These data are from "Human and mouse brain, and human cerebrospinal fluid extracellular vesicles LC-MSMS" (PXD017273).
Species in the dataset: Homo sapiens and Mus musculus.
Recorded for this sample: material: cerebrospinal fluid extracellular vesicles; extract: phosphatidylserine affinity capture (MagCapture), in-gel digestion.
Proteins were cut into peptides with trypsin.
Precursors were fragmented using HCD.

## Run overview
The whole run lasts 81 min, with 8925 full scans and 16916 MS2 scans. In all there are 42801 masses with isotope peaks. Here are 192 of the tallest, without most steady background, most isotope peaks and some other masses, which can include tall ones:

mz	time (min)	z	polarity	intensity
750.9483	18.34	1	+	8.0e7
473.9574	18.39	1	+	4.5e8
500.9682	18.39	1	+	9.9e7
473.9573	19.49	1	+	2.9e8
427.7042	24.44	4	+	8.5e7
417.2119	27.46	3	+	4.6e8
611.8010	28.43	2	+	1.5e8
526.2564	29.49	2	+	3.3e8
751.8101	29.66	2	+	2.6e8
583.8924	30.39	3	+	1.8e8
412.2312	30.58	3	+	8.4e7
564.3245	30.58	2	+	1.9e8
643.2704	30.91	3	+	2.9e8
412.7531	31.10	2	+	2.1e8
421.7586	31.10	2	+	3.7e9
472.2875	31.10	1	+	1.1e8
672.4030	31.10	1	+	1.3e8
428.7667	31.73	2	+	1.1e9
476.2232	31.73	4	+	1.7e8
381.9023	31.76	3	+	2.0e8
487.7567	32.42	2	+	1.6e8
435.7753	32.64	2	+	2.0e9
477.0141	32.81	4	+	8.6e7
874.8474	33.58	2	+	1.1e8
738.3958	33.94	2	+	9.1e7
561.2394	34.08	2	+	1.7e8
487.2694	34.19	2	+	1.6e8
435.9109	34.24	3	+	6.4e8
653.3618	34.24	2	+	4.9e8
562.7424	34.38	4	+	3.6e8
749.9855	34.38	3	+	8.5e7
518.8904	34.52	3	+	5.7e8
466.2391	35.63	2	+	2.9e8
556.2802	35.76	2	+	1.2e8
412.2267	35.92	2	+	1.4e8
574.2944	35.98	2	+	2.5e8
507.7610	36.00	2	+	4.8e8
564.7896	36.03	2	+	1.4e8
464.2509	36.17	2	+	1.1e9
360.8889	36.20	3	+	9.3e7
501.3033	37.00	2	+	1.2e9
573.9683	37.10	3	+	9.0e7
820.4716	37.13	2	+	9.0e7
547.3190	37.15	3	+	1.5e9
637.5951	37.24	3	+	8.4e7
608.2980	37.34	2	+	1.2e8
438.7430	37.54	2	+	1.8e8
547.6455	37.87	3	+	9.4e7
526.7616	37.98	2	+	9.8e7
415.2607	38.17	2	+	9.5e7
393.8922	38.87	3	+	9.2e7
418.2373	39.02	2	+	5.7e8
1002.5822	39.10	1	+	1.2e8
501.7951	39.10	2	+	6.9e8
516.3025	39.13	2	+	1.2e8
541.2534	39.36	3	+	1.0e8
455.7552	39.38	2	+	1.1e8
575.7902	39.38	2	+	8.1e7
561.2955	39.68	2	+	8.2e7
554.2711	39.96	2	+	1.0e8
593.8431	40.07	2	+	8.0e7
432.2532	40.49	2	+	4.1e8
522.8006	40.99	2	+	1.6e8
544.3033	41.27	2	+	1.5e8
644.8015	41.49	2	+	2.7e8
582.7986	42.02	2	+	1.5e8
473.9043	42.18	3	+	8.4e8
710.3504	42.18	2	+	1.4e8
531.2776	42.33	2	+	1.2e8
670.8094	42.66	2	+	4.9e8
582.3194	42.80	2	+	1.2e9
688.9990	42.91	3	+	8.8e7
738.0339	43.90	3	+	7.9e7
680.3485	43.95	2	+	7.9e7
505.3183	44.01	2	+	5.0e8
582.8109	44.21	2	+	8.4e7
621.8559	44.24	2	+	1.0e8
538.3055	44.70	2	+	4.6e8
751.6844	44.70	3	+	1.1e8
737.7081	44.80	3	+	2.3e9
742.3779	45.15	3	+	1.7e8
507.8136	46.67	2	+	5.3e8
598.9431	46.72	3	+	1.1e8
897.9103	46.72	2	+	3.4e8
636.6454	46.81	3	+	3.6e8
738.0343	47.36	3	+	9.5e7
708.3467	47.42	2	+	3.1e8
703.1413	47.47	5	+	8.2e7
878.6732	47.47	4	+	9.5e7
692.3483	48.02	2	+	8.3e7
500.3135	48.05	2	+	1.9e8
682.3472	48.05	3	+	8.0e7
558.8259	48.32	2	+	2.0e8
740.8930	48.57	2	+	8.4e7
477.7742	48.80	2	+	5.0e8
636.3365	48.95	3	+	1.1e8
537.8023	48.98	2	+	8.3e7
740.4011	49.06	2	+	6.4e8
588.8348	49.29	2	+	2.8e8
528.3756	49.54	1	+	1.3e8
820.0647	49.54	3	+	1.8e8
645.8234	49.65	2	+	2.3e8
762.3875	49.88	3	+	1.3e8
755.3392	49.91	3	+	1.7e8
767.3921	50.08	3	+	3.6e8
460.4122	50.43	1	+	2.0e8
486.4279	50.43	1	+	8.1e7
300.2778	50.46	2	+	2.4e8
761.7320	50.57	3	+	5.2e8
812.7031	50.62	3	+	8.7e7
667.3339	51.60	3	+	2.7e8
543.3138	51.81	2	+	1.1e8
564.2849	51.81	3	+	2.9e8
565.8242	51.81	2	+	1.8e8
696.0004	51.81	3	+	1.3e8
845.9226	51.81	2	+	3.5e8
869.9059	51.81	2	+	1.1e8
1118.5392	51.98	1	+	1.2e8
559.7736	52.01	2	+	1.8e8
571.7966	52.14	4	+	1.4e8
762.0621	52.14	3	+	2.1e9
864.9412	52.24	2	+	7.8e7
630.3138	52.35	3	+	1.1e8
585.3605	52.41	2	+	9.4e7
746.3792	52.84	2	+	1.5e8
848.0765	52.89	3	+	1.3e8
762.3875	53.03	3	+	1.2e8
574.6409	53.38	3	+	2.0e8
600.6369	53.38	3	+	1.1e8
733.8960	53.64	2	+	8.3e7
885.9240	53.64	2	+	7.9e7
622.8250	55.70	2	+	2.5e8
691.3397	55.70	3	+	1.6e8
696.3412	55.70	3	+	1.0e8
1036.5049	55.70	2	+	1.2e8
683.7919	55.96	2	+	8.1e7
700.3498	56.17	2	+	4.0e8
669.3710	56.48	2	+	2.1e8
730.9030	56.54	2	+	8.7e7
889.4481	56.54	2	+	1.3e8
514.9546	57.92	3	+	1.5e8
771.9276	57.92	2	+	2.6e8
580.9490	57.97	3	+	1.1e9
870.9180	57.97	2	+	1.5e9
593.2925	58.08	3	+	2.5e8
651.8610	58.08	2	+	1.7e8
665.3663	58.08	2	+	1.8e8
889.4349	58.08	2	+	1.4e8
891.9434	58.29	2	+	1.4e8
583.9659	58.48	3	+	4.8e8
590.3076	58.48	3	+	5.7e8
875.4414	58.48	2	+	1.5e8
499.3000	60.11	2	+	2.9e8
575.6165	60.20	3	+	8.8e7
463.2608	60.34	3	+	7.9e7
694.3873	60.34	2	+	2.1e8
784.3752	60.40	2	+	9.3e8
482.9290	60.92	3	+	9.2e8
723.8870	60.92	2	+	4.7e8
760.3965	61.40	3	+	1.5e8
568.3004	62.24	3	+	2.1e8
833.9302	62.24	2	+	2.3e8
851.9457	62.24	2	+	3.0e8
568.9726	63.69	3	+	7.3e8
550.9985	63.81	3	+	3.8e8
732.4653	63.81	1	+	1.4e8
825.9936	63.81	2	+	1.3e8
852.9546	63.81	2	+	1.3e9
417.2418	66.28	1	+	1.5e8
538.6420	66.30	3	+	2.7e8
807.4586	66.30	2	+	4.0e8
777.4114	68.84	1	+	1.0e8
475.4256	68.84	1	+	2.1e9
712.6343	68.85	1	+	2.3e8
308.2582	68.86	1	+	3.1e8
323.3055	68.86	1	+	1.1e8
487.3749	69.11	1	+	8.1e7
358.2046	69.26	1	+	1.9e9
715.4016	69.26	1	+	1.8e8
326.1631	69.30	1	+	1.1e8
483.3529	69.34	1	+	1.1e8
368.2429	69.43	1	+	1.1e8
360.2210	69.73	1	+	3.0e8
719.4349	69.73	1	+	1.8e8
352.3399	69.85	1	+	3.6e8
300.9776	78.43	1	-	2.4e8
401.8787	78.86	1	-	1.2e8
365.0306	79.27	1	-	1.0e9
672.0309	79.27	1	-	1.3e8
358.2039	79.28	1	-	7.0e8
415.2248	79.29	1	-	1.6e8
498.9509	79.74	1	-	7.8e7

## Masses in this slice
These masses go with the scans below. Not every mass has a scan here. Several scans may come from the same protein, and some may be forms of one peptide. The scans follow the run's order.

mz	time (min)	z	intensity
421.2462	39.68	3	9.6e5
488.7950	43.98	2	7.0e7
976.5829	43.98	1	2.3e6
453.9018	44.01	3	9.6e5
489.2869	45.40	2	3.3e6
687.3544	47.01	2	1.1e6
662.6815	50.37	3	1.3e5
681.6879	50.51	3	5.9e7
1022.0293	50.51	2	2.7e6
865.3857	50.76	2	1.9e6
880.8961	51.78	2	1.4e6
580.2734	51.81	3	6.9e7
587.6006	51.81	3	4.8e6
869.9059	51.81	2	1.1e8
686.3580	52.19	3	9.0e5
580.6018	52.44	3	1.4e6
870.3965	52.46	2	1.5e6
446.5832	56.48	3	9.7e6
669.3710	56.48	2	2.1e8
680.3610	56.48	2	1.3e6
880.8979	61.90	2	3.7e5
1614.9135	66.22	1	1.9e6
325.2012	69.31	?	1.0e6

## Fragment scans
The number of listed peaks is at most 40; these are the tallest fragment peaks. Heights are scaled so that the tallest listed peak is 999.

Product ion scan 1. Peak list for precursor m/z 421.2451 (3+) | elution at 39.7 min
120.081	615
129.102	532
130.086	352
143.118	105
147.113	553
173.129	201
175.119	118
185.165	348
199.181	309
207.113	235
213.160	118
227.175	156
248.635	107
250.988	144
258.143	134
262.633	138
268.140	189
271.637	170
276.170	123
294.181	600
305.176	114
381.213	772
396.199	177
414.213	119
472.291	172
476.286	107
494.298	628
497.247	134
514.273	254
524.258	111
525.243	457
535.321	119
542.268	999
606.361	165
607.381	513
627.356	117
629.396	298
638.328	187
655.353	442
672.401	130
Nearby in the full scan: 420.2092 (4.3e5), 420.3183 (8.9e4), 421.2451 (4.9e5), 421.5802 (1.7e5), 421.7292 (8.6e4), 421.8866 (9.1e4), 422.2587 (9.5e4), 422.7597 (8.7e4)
Possible peptides:
* QRQ[Deamidated]QILLSFK: 50%
* Q[Deamidated]RQQILLSFK: 25%
* QRQQ[Deamidated]ILLSFK: 25%
The site of the modification is ambiguous.
Source protein: Annexin A11 (ANXA11, P50995)
Peaks accounted for (best match): b4 = 542.27 | y3 = 381.21 | y4 = 494.30 | Imm-F = 120.08 | y2 = 294.18 | y1 = 147.11 | y1-H2O = 129.10 | y5 = 607.38 | b4-NH3 = 525.24 | b5 = 655.35 | y1-NH3 = 130.09 | int IL-CO = 199.18 | a4 = 514.27 | b2-NH3 = 268.14 | b5-NH3 = 638.33 | b3-H2O = 396.20 | b4 2+ = 271.64 | int IL = 227.18 | b4-H2O 2+ = 262.63 | y2-H2O = 276.17 | b3 = 414.21 | a5 = 627.36 | b4-H2O = 524.26 | y4-H2O = 476.29

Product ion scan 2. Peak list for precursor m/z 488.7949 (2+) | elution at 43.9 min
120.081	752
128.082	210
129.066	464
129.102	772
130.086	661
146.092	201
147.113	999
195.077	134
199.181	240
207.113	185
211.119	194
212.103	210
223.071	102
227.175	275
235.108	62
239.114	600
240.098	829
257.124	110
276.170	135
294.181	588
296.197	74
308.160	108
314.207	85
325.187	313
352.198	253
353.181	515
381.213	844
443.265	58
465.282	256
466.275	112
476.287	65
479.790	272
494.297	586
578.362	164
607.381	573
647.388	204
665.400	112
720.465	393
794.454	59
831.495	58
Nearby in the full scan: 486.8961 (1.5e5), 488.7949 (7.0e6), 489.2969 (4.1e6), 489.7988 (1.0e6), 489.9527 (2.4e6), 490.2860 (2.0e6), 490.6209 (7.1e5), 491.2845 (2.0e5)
Possible peptides:
* QQILLSFK: 99%
Source protein: Annexin A11 (ANXA11, P50995)
Peaks accounted for: y1 = 147.11 | y3 = 381.21 | b2-NH3 = 240.10 | y1-H2O = 129.10 | Imm-F = 120.08 | y1-NH3 = 130.09 | b2-H2O = 239.11 | y2 = 294.18 | y4 = 494.30 | y5 = 607.38 | b3-NH3 = 353.18 | y6 = 720.47 | int IL = 227.18 | prec-H2O 2+ = 479.79 | b4-H2O = 465.28 | b3-H2O = 352.20 | int IL-CO = 199.18 | int SF-CO = 207.11 | b5-H2O = 578.36 | y2-H2O = 276.17 | b6-H2O = 665.40 | b2 = 257.12 | int LLS = 314.21 | int LLS-H2O = 296.20 | y4-H2O = 476.29 | int SF = 235.11 | y7-NH3 = 831.50

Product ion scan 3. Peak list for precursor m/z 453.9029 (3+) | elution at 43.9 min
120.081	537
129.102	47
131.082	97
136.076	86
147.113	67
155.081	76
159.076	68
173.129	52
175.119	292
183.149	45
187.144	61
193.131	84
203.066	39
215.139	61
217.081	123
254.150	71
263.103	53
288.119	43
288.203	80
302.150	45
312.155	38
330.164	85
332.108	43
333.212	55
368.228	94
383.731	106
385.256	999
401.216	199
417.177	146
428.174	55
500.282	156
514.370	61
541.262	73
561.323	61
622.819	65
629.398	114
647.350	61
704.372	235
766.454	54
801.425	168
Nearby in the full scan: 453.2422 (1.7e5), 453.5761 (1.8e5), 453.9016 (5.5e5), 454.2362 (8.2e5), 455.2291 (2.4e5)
Possible peptides:
* GTITDAPGFDPLR: 99%
Source protein: Annexin A11 (ANXA11, P50995)
Peaks accounted for: y3 = 385.26 | Imm-F = 120.08 | y1 = 175.12 | y6 = 704.37 | y7 2+ = 401.22 | y7 = 801.43 | y4 = 500.28 | int PGFD = 417.18 | int TD = 217.08 | a2 = 131.08 | y3-NH3 = 368.23 | int ITD = 330.16 | y3 2+ = 193.13 | y2 = 288.20 | int PG = 155.08 | b6-H2O = 541.26 | b3-H2O = 254.15 | b2 = 159.08 | int TI-CO = 187.14 | int TI = 215.14 | y5 = 647.35 | int FD = 263.10 | int PGF = 302.15 | int TDA = 288.12 | int ITD-H2O = 312.16

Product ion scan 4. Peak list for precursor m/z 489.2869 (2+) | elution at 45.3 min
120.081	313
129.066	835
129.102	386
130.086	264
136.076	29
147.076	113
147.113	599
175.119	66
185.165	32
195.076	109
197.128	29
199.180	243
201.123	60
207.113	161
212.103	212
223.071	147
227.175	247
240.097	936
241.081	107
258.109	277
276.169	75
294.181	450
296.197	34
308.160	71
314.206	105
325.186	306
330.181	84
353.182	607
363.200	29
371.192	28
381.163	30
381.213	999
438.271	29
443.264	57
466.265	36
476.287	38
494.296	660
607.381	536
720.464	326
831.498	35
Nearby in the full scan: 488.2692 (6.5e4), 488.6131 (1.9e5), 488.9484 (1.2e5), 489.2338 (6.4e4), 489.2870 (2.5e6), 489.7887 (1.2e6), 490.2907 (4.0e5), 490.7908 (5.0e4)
Relative to scan 2, this peptide measures about 0.98 Da heavier. Recurring here: that scan's y1, y2, y3, y4, y5 and y6. Moved by the same mass: scan 2's b2 to 258.11.
Possible peptides:
* Q[Deamidated]QILLSFK: 60%
* QQ[Deamidated]ILLSFK: 40%
The site of the modification is ambiguous.
Source protein: Annexin A11 (ANXA11, P50995)
Peaks accounted for (best match): y3 = 381.21 | b2-H2O = 240.10 | y4 = 494.30 | b3-H2O = 353.18 | y1 = 147.11 | y5 = 607.38 | y2 = 294.18 | y1-H2O = 129.10 | y6 = 720.46 | Imm-F = 120.08 | b2 = 258.11 | y1-NH3 = 130.09 | int IL = 227.18 | int IL-CO = 199.18 | b2-NH3 = 241.08 | int LLS = 314.21 | y2-H2O = 276.17 | int LS = 201.12 | y4-H2O = 476.29 | b4-H2O = 466.27 | y7-NH3 = 831.50 | int LLS-H2O = 296.20 | y3-H2O = 363.20 | b3 = 371.19

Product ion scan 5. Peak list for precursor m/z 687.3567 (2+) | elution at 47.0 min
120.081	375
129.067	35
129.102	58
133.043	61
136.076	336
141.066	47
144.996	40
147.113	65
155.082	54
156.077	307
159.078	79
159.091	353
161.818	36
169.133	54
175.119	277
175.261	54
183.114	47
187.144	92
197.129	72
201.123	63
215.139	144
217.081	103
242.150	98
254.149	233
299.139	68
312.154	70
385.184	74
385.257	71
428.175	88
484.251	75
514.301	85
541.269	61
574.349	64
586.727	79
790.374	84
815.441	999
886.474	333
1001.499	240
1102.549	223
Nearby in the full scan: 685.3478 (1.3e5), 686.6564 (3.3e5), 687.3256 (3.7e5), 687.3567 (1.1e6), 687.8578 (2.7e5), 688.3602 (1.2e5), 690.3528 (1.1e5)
Possible peptides: unassigned

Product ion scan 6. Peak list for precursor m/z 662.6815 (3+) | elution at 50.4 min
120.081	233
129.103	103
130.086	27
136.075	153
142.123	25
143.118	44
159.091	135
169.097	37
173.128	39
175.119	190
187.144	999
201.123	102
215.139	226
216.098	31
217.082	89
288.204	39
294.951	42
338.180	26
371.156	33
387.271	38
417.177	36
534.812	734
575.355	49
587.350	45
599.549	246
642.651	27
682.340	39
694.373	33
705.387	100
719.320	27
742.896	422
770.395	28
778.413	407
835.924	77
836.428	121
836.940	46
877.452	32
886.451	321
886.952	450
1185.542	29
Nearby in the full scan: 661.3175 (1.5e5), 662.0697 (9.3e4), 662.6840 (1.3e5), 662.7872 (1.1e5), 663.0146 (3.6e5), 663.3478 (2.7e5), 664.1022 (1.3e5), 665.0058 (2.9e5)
Possible peptides:
* TITDAPGFDPLRDAEVLR: 99%
Source protein: Annexin A11 (ANXA11, P50995)
Peaks accounted for: a2 = 187.14 | y9 2+ = 534.81 | y16 2+ 13C = 886.95 | y13 2+ = 742.90 | y14 2+ = 778.41 | y16 2+ = 886.45 | Imm-F = 120.08 | b2 = 215.14 | y1 = 175.12 | y15 2+ 13C = 836.43 | int TD = 217.08 | y15 2+ = 835.92 | y5 = 587.35 | y2 = 288.20 | y3 = 387.27 | int AP = 169.10 | int PGFD = 417.18 | y12 2+ = 694.37 | y16-H2O 2+ = 877.45

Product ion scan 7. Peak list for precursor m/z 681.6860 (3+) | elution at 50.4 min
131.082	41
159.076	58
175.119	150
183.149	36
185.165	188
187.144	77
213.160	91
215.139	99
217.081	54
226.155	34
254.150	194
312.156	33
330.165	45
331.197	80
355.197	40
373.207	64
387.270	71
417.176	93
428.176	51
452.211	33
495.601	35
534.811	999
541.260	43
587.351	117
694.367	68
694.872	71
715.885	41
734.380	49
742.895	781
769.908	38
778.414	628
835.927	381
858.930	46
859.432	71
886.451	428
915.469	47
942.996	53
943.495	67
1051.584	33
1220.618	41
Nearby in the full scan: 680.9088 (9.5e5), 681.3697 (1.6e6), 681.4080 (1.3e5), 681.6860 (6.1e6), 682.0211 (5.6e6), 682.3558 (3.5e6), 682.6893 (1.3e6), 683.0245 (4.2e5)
Against scan 6, this peptide measures about 57.01 Da heavier. Recurring here: that scan's y3, y5, y9 2+, y12 2+, y13 2+, y14 2+, y15 2+ and y16 2+.
Possible peptides:
* GTITDAPGFDPLRDAEVLR: 99%
Source protein: Annexin A11 (ANXA11, P50995)
Peaks accounted for: y9 2+ = 534.81 | y13 2+ = 742.90 | y14 2+ = 778.41 | y16 2+ = 886.45 | y15 2+ = 835.93 | b3-H2O = 254.15 | int VL-CO = 185.17 | y1 = 175.12 | y5 = 587.35 | int TI = 215.14 | int PGFD = 417.18 | int VL = 213.16 | int TI-CO = 187.14 | y12 2+ 13C = 694.87 | y3 = 387.27 | y12 2+ = 694.37 | y17 2+ 13C = 943.50 | b4 = 373.21 | b2 = 159.08 | int TD = 217.08 | y17 2+ = 943.00 | y13-NH3 2+ = 734.38 | int ITD = 330.17 | b6-H2O = 541.26 | a2 = 131.08 | b4-H2O = 355.20 | y14-NH3 2+ = 769.91 | y9-NH3 = 1051.58 | int ITD-H2O = 312.16

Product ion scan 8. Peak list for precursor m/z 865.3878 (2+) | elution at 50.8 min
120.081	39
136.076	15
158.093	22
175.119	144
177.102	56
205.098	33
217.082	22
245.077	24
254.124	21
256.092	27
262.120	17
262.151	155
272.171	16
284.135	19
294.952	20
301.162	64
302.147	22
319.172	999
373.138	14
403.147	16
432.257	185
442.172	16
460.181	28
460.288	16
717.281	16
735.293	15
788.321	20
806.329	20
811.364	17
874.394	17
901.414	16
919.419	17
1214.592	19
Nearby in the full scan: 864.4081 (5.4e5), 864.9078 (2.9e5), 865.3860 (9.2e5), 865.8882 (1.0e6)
Possible peptides:
* GFGTDEQAIIDC[Trioxidation]LGSR: 85%
* anything else: 15%
Source protein: Annexin A11 (ANXA11, P50995)
Peaks accounted for: y3 = 319.17 | y4 = 432.26 | y2 = 262.15 | y1 = 175.12 | y3-H2O = 301.16 | a2 = 177.10 | Imm-F = 120.08 | b2 = 205.10 | b5-H2O = 460.18 | int DE = 245.08 | y1-NH3 = 158.09 | y3-NH3 = 302.15 | int TD = 217.08 | b8 = 806.33 | b8-H2O = 788.32 | y7 = 811.36 | b9 = 919.42 | b3 = 262.12 | int GTDE = 403.15 | b9-H2O = 901.41 | b7-H2O = 717.28 | b7 = 735.29 | int DEQ = 373.14

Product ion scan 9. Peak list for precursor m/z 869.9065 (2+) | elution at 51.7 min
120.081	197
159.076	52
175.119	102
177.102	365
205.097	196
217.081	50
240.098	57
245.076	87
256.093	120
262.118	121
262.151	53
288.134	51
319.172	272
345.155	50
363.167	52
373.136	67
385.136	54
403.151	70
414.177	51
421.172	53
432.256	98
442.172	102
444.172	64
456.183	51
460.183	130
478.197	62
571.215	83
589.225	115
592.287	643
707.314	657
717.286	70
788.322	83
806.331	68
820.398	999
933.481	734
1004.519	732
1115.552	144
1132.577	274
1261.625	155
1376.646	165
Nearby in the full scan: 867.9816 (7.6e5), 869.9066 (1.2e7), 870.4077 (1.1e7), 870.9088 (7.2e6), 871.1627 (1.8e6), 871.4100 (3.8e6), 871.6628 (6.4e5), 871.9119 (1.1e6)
Relative to scan 8, the neutral mass is about 9.04 Da heavier. Shared peaks include scan 8's b2, b3, b8, y1, y2, y3 and y4. Shifted by that mass: that scan's y7 to 820.40.
Possible peptides:
* GFGTDEQAIIDC[Carbamidomethyl]LGSR: 99%
Source protein: Annexin A11 (ANXA11, P50995)
Peaks accounted for: y7 = 820.40 | y8 = 933.48 | y9 = 1004.52 | y6 = 707.31 | y5 = 592.29 | a2 = 177.10 | y10 = 1132.58 | y3 = 319.17 | Imm-F = 120.08 | b2 = 205.10 | y12 = 1376.65 | y11 = 1261.63 | y10-NH3 = 1115.55 | b5-H2O = 460.18 | b3 = 262.12 | b6-H2O = 589.23 | y1 = 175.12 | y4 = 432.26 | int DE = 245.08 | b8-H2O = 788.32 | b7-H2O = 717.29 | b8 = 806.33 | int DEQ = 373.14 | int DEQA = 444.17 | b5 = 478.20 | int FGTD = 421.17 | y2 = 262.15 | int GT = 159.08 | b4 = 363.17 | int TD = 217.08 | b4-H2O = 345.16

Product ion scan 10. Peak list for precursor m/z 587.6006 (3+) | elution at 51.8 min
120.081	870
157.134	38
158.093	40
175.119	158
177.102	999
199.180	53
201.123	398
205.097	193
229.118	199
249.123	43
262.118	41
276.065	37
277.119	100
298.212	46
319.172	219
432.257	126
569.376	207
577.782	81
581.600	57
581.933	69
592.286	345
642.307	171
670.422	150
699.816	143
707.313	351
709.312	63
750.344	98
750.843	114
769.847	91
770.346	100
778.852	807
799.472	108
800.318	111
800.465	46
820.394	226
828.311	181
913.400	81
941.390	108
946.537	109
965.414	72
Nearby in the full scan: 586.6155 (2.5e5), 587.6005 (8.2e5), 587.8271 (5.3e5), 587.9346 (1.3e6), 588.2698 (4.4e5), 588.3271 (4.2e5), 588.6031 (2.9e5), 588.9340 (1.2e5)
Compared with scan 9, the neutral mass is about 21.98 Da heavier. The peaks in common include that scan's b2, b3, y1, y3, y4, y5, y6 and y7. Shifted by that mass: that scan's b8 to 828.31.
Possible peptides:
* GFGTDEQAIIDC[Carbamidomethyl]LGSR with a sodium ion in place of a proton (+21.982 Da) (unlocalised): 90%
Source protein: Annexin A11 (ANXA11, P50995)
Peaks accounted for: a2 = 177.10 | Imm-F = 120.08 | y14 2+ = 778.85 | int ID-CO = 201.12 | y6 = 707.31 | y5 = 592.29 | y7 = 820.39 | y3 = 319.17 | int ID = 229.12 | b2 = 205.10 | b8 = 828.31 | y11 2+ = 642.31 | y1 = 175.12 | y12 2+ = 699.82 | y4 = 432.26 | y13 2+ 13C = 750.84 | a8 = 800.32 | b9 = 941.39 | y14-NH3 2+ = 770.35 | y13 2+ = 750.34 | y14-H2O 2+ = 769.85 | a9 = 913.40 | prec-H2O 3+ 13C = 581.93 | prec-H2O 3+ = 581.60 | int AII = 298.21 | b3 = 262.12 | y1-NH3 = 158.09 | int DC[Carbamidomethyl] = 276.07

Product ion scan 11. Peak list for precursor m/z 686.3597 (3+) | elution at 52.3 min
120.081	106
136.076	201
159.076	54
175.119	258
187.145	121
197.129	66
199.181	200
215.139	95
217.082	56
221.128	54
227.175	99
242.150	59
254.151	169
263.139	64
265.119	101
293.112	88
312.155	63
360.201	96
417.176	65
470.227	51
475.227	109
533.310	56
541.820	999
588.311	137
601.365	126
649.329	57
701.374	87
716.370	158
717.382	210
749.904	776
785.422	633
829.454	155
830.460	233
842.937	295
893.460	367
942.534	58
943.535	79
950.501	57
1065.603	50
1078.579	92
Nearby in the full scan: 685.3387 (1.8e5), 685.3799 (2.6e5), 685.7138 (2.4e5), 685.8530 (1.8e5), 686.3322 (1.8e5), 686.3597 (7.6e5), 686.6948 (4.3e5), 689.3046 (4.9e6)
Against scan 7, the neutral mass is about 14.02 Da heavier. Recurring here: that scan's b2 and y1. Moved by the same mass, divided by the ion's charge: that scan's y5 to 601.37, y9 2+ to 541.82, y12 2+ to 701.37, y13 2+ to 749.90, y14 2+ to 785.42.
Possible peptides:
* GTITDAPGFDPLRDAE[Methyl]VLR: 85%
* anything else: 15%
Source protein: Annexin A11 (ANXA11, P50995)
Peaks accounted for: y9 2+ = 541.82 | y13 2+ = 749.90 | y14 2+ = 785.42 | y16 2+ = 893.46 | y15 2+ = 842.94 | y1 = 175.12 | b3-H2O = 254.15 | y5 = 601.37 | int TI-CO = 187.15 | Imm-F = 120.08 | int TI = 215.14 | y12 2+ = 701.37 | int TI-H2O = 197.13 | int PGFD = 417.18 | int TD = 217.08 | y9-NH3 2+ = 533.31 | b2 = 159.08 | b5-H2O = 470.23 | y9-NH3 = 1065.60

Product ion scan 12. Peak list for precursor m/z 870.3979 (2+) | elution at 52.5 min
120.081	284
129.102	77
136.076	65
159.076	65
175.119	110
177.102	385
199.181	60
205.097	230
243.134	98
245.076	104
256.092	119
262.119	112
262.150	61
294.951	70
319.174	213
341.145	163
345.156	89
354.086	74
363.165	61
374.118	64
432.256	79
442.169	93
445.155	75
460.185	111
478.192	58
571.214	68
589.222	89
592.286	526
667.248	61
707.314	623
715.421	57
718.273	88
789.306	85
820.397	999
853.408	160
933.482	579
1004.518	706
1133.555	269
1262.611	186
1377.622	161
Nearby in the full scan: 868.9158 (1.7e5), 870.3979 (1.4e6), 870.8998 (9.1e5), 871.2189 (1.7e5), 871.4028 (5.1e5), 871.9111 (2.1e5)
Against scan 9, the neutral mass is about 0.98 Da heavier. The peaks in common include scan 9's y2, y3, y4, y5, y6, y7, y8 and y9. Shifted by that mass: scan 9's y10 to 1133.56, y11 to 1262.61, y12 to 1377.62.
Possible peptides:
* GFGTDEQ[Deamidated]AIIDC[Carbamidomethyl]LGSR: 99%
Source protein: Annexin A11 (ANXA11, P50995)
Peaks accounted for: y7 = 820.40 | y9 = 1004.52 | y6 = 707.31 | y8 = 933.48 | y5 = 592.29 | a2 = 177.10 | Imm-F = 120.08 | y10 = 1133.56 | b2 = 205.10 | y3 = 319.17 | y11 = 1262.61 | y12 = 1377.62 | b3 = 262.12 | b5-H2O = 460.19 | y1 = 175.12 | int DE = 245.08 | b4-H2O = 345.16 | b6-H2O = 589.22 | b7-H2O = 718.27 | b8-H2O = 789.31 | y4 = 432.26 | int DEQ[Deamidated]A = 445.16 | int GT = 159.08 | int DEQ[Deamidated] = 374.12 | b4 = 363.17 | y2 = 262.15 | b5 = 478.19

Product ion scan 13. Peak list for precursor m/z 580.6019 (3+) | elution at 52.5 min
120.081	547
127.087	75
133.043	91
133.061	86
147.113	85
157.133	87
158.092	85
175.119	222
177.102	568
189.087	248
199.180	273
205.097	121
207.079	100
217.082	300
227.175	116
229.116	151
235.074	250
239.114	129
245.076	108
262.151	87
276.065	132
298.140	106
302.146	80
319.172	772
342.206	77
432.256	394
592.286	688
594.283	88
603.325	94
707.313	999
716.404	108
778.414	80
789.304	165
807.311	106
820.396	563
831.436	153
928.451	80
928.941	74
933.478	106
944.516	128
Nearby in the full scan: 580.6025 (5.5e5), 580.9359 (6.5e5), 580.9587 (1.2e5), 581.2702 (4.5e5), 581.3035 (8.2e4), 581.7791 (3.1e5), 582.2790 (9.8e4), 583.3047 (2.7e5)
The same neutral mass as scan 12, at another charge and at about the same time. Shared peaks include that scan's y1, y2, y3, y4, y5, y6, y7 and y8.
Possible peptides:
* GFGTDEQ[Deamidated]AIIDC[Carbamidomethyl]LGSR: 90%
Source protein: Annexin A11 (ANXA11, P50995)
Peaks accounted for: y6 = 707.31 | y3 = 319.17 | y5 = 592.29 | a2 = 177.10 | y7 = 820.40 | Imm-F = 120.08 | y4 = 432.26 | int TD = 217.08 | int II-CO = 199.18 | int TD-CO = 189.09 | y1 = 175.12 | b8-H2O = 789.30 | int ID = 229.12 | int DC[Carbamidomethyl] = 276.07 | b2 = 205.10 | int II = 227.18 | int DE = 245.08 | b8 = 807.31 | y8 = 933.48 | Imm-C(cam) = 133.04 | y2 = 262.15 | y1-NH3 = 158.09 | y3-NH3 = 302.15

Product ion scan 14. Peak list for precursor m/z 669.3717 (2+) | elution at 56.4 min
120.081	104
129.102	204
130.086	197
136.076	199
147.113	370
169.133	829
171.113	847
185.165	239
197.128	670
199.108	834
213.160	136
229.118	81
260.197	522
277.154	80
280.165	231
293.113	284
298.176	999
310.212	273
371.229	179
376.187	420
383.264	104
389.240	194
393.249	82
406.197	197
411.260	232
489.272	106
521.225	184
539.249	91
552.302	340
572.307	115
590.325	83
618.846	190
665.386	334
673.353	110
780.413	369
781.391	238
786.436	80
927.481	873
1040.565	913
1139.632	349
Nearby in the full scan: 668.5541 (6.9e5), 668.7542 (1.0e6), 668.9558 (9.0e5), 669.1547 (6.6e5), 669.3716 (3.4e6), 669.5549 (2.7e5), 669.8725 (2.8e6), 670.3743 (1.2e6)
Possible peptides:
* TPVLFDIYEIK: 99%
Source protein: Annexin A11 (ANXA11, P50995)
Peaks accounted for: b3 = 298.18 | y8 = 1040.57 | y7 = 927.48 | a2 = 171.11 | b2 = 199.11 | int PV-CO = 169.13 | int PV = 197.13 | y2 = 260.20 | int LFD = 376.19 | y1 = 147.11 | y6 = 780.41 | y9 = 1139.63 | y4 = 552.30 | y5 = 665.39 | int YE = 293.11 | int PVL = 310.21 | int VL-CO = 185.17 | b4 = 411.26 | b3-H2O = 280.17 | y1-H2O = 129.10 | Imm-Y = 136.08 | y1-NH3 = 130.09 | int IYE = 406.20 | y3 = 389.24 | y10 2+ = 618.85 | int DIYE = 521.23 | y3-H2O = 371.23 | int VL = 213.16 | int PVLFD = 572.31 | b6 = 673.35 | int LFDI = 489.27 | Imm-F = 120.08 | a4 = 383.26 | int FDIY = 539.25 | b4-H2O = 393.25 | int DI = 229.12 | int IY = 277.15 | b7 = 786.44

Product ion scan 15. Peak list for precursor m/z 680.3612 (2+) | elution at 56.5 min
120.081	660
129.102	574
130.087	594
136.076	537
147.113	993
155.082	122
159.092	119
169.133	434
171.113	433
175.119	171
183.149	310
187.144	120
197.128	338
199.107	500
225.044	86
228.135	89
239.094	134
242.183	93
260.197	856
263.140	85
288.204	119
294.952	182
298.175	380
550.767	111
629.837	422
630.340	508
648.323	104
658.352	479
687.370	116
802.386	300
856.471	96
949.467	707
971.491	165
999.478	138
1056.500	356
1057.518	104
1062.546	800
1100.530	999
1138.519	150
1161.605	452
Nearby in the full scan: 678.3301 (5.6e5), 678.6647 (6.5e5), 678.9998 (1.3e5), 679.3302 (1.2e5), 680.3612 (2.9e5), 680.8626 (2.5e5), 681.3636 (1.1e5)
Against scan 14, the neutral mass is about 21.98 Da heavier. Shared peaks include scan 14's b2, b3, y1 and y2. Shifted by that mass, divided by the ion's charge: scan 14's y5 to 687.37, y7 to 949.47, y8 to 1062.55, y9 to 1161.61, y10 2+ to 629.84.
Possible peptides:
* TPVLFDIYEIK + a sodium ion in place of a proton (+21.982 Da) (site open): 90%
Source protein: Annexin A11 (ANXA11, P50995)
Peaks accounted for: b9 = 1100.53 | y1 = 147.11 | y2 = 260.20 | y8 = 1062.55 | y7 = 949.47 | Imm-F = 120.08 | y1-NH3 = 130.09 | y1-H2O = 129.10 | Imm-Y = 136.08 | y10 2+ 13C = 630.34 | b2 = 199.11 | y9 = 1161.61 | int PV-CO = 169.13 | a2 = 171.11 | y10 2+ = 629.84 | b3 = 298.18 | int PV = 197.13 | y5 = 687.37

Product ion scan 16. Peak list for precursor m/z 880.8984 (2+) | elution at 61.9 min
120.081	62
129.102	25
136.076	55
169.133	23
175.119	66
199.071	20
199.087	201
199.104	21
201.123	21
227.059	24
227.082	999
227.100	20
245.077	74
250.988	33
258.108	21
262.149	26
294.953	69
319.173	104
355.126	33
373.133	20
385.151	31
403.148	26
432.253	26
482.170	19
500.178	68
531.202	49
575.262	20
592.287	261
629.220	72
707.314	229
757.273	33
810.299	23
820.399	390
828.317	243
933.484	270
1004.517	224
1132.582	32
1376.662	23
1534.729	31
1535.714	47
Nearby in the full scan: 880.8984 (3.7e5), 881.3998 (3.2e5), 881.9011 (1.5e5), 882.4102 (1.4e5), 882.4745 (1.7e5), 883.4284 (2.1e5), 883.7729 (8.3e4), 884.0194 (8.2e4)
Possible peptides: unidentified

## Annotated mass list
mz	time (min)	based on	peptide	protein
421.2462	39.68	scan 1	QRQ[Deamidated]QILLSFK (site uncertain)	ANXA11
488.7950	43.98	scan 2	QQILLSFK	ANXA11
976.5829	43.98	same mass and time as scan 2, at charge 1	QQILLSFK	ANXA11
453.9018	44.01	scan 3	GTITDAPGFDPLR	ANXA11
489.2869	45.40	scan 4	Q[Deamidated]QILLSFK (site uncertain)	ANXA11
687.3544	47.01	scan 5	unknown	-
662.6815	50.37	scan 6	TITDAPGFDPLRDAEVLR	ANXA11
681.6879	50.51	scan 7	GTITDAPGFDPLRDAEVLR	ANXA11
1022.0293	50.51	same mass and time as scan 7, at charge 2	GTITDAPGFDPLRDAEVLR	ANXA11
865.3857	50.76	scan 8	GFGTDEQAIIDC[Trioxidation]LGSR	ANXA11
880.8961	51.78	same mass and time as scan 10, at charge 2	GFGTDEQAIIDC[Carbamidomethyl]LGSR with a sodium ion in place of a proton (+21.982 Da) (unlocalised)	ANXA11
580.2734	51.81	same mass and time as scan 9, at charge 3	GFGTDEQAIIDC[Carbamidomethyl]LGSR	ANXA11
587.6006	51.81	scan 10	GFGTDEQAIIDC[Carbamidomethyl]LGSR plus a sodium ion in place of a proton (+21.982 Da), site not determined	ANXA11
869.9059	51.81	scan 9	GFGTDEQAIIDC[Carbamidomethyl]LGSR	ANXA11
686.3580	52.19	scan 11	GTITDAPGFDPLRDAE[Methyl]VLR	ANXA11
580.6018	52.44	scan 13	GFGTDEQ[Deamidated]AIIDC[Carbamidomethyl]LGSR	ANXA11
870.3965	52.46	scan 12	GFGTDEQ[Deamidated]AIIDC[Carbamidomethyl]LGSR	ANXA11
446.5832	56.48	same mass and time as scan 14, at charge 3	TPVLFDIYEIK	ANXA11
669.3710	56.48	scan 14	TPVLFDIYEIK	ANXA11
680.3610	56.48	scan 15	TPVLFDIYEIK with a sodium ion in place of a proton (+21.982 Da) (unlocalised)	ANXA11
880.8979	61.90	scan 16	unknown	-
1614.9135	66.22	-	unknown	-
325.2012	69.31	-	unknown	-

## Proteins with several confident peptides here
- Scans 1, 2, 3, 4, 6, 7, 8, 9, 10, 11, 12, 13, 14 and 15: 7 peptides of Annexin A11 (ANXA11, P50995). These scans cover residues 192-210, 215-230, 234-243 and 272-282 of its 505 residues.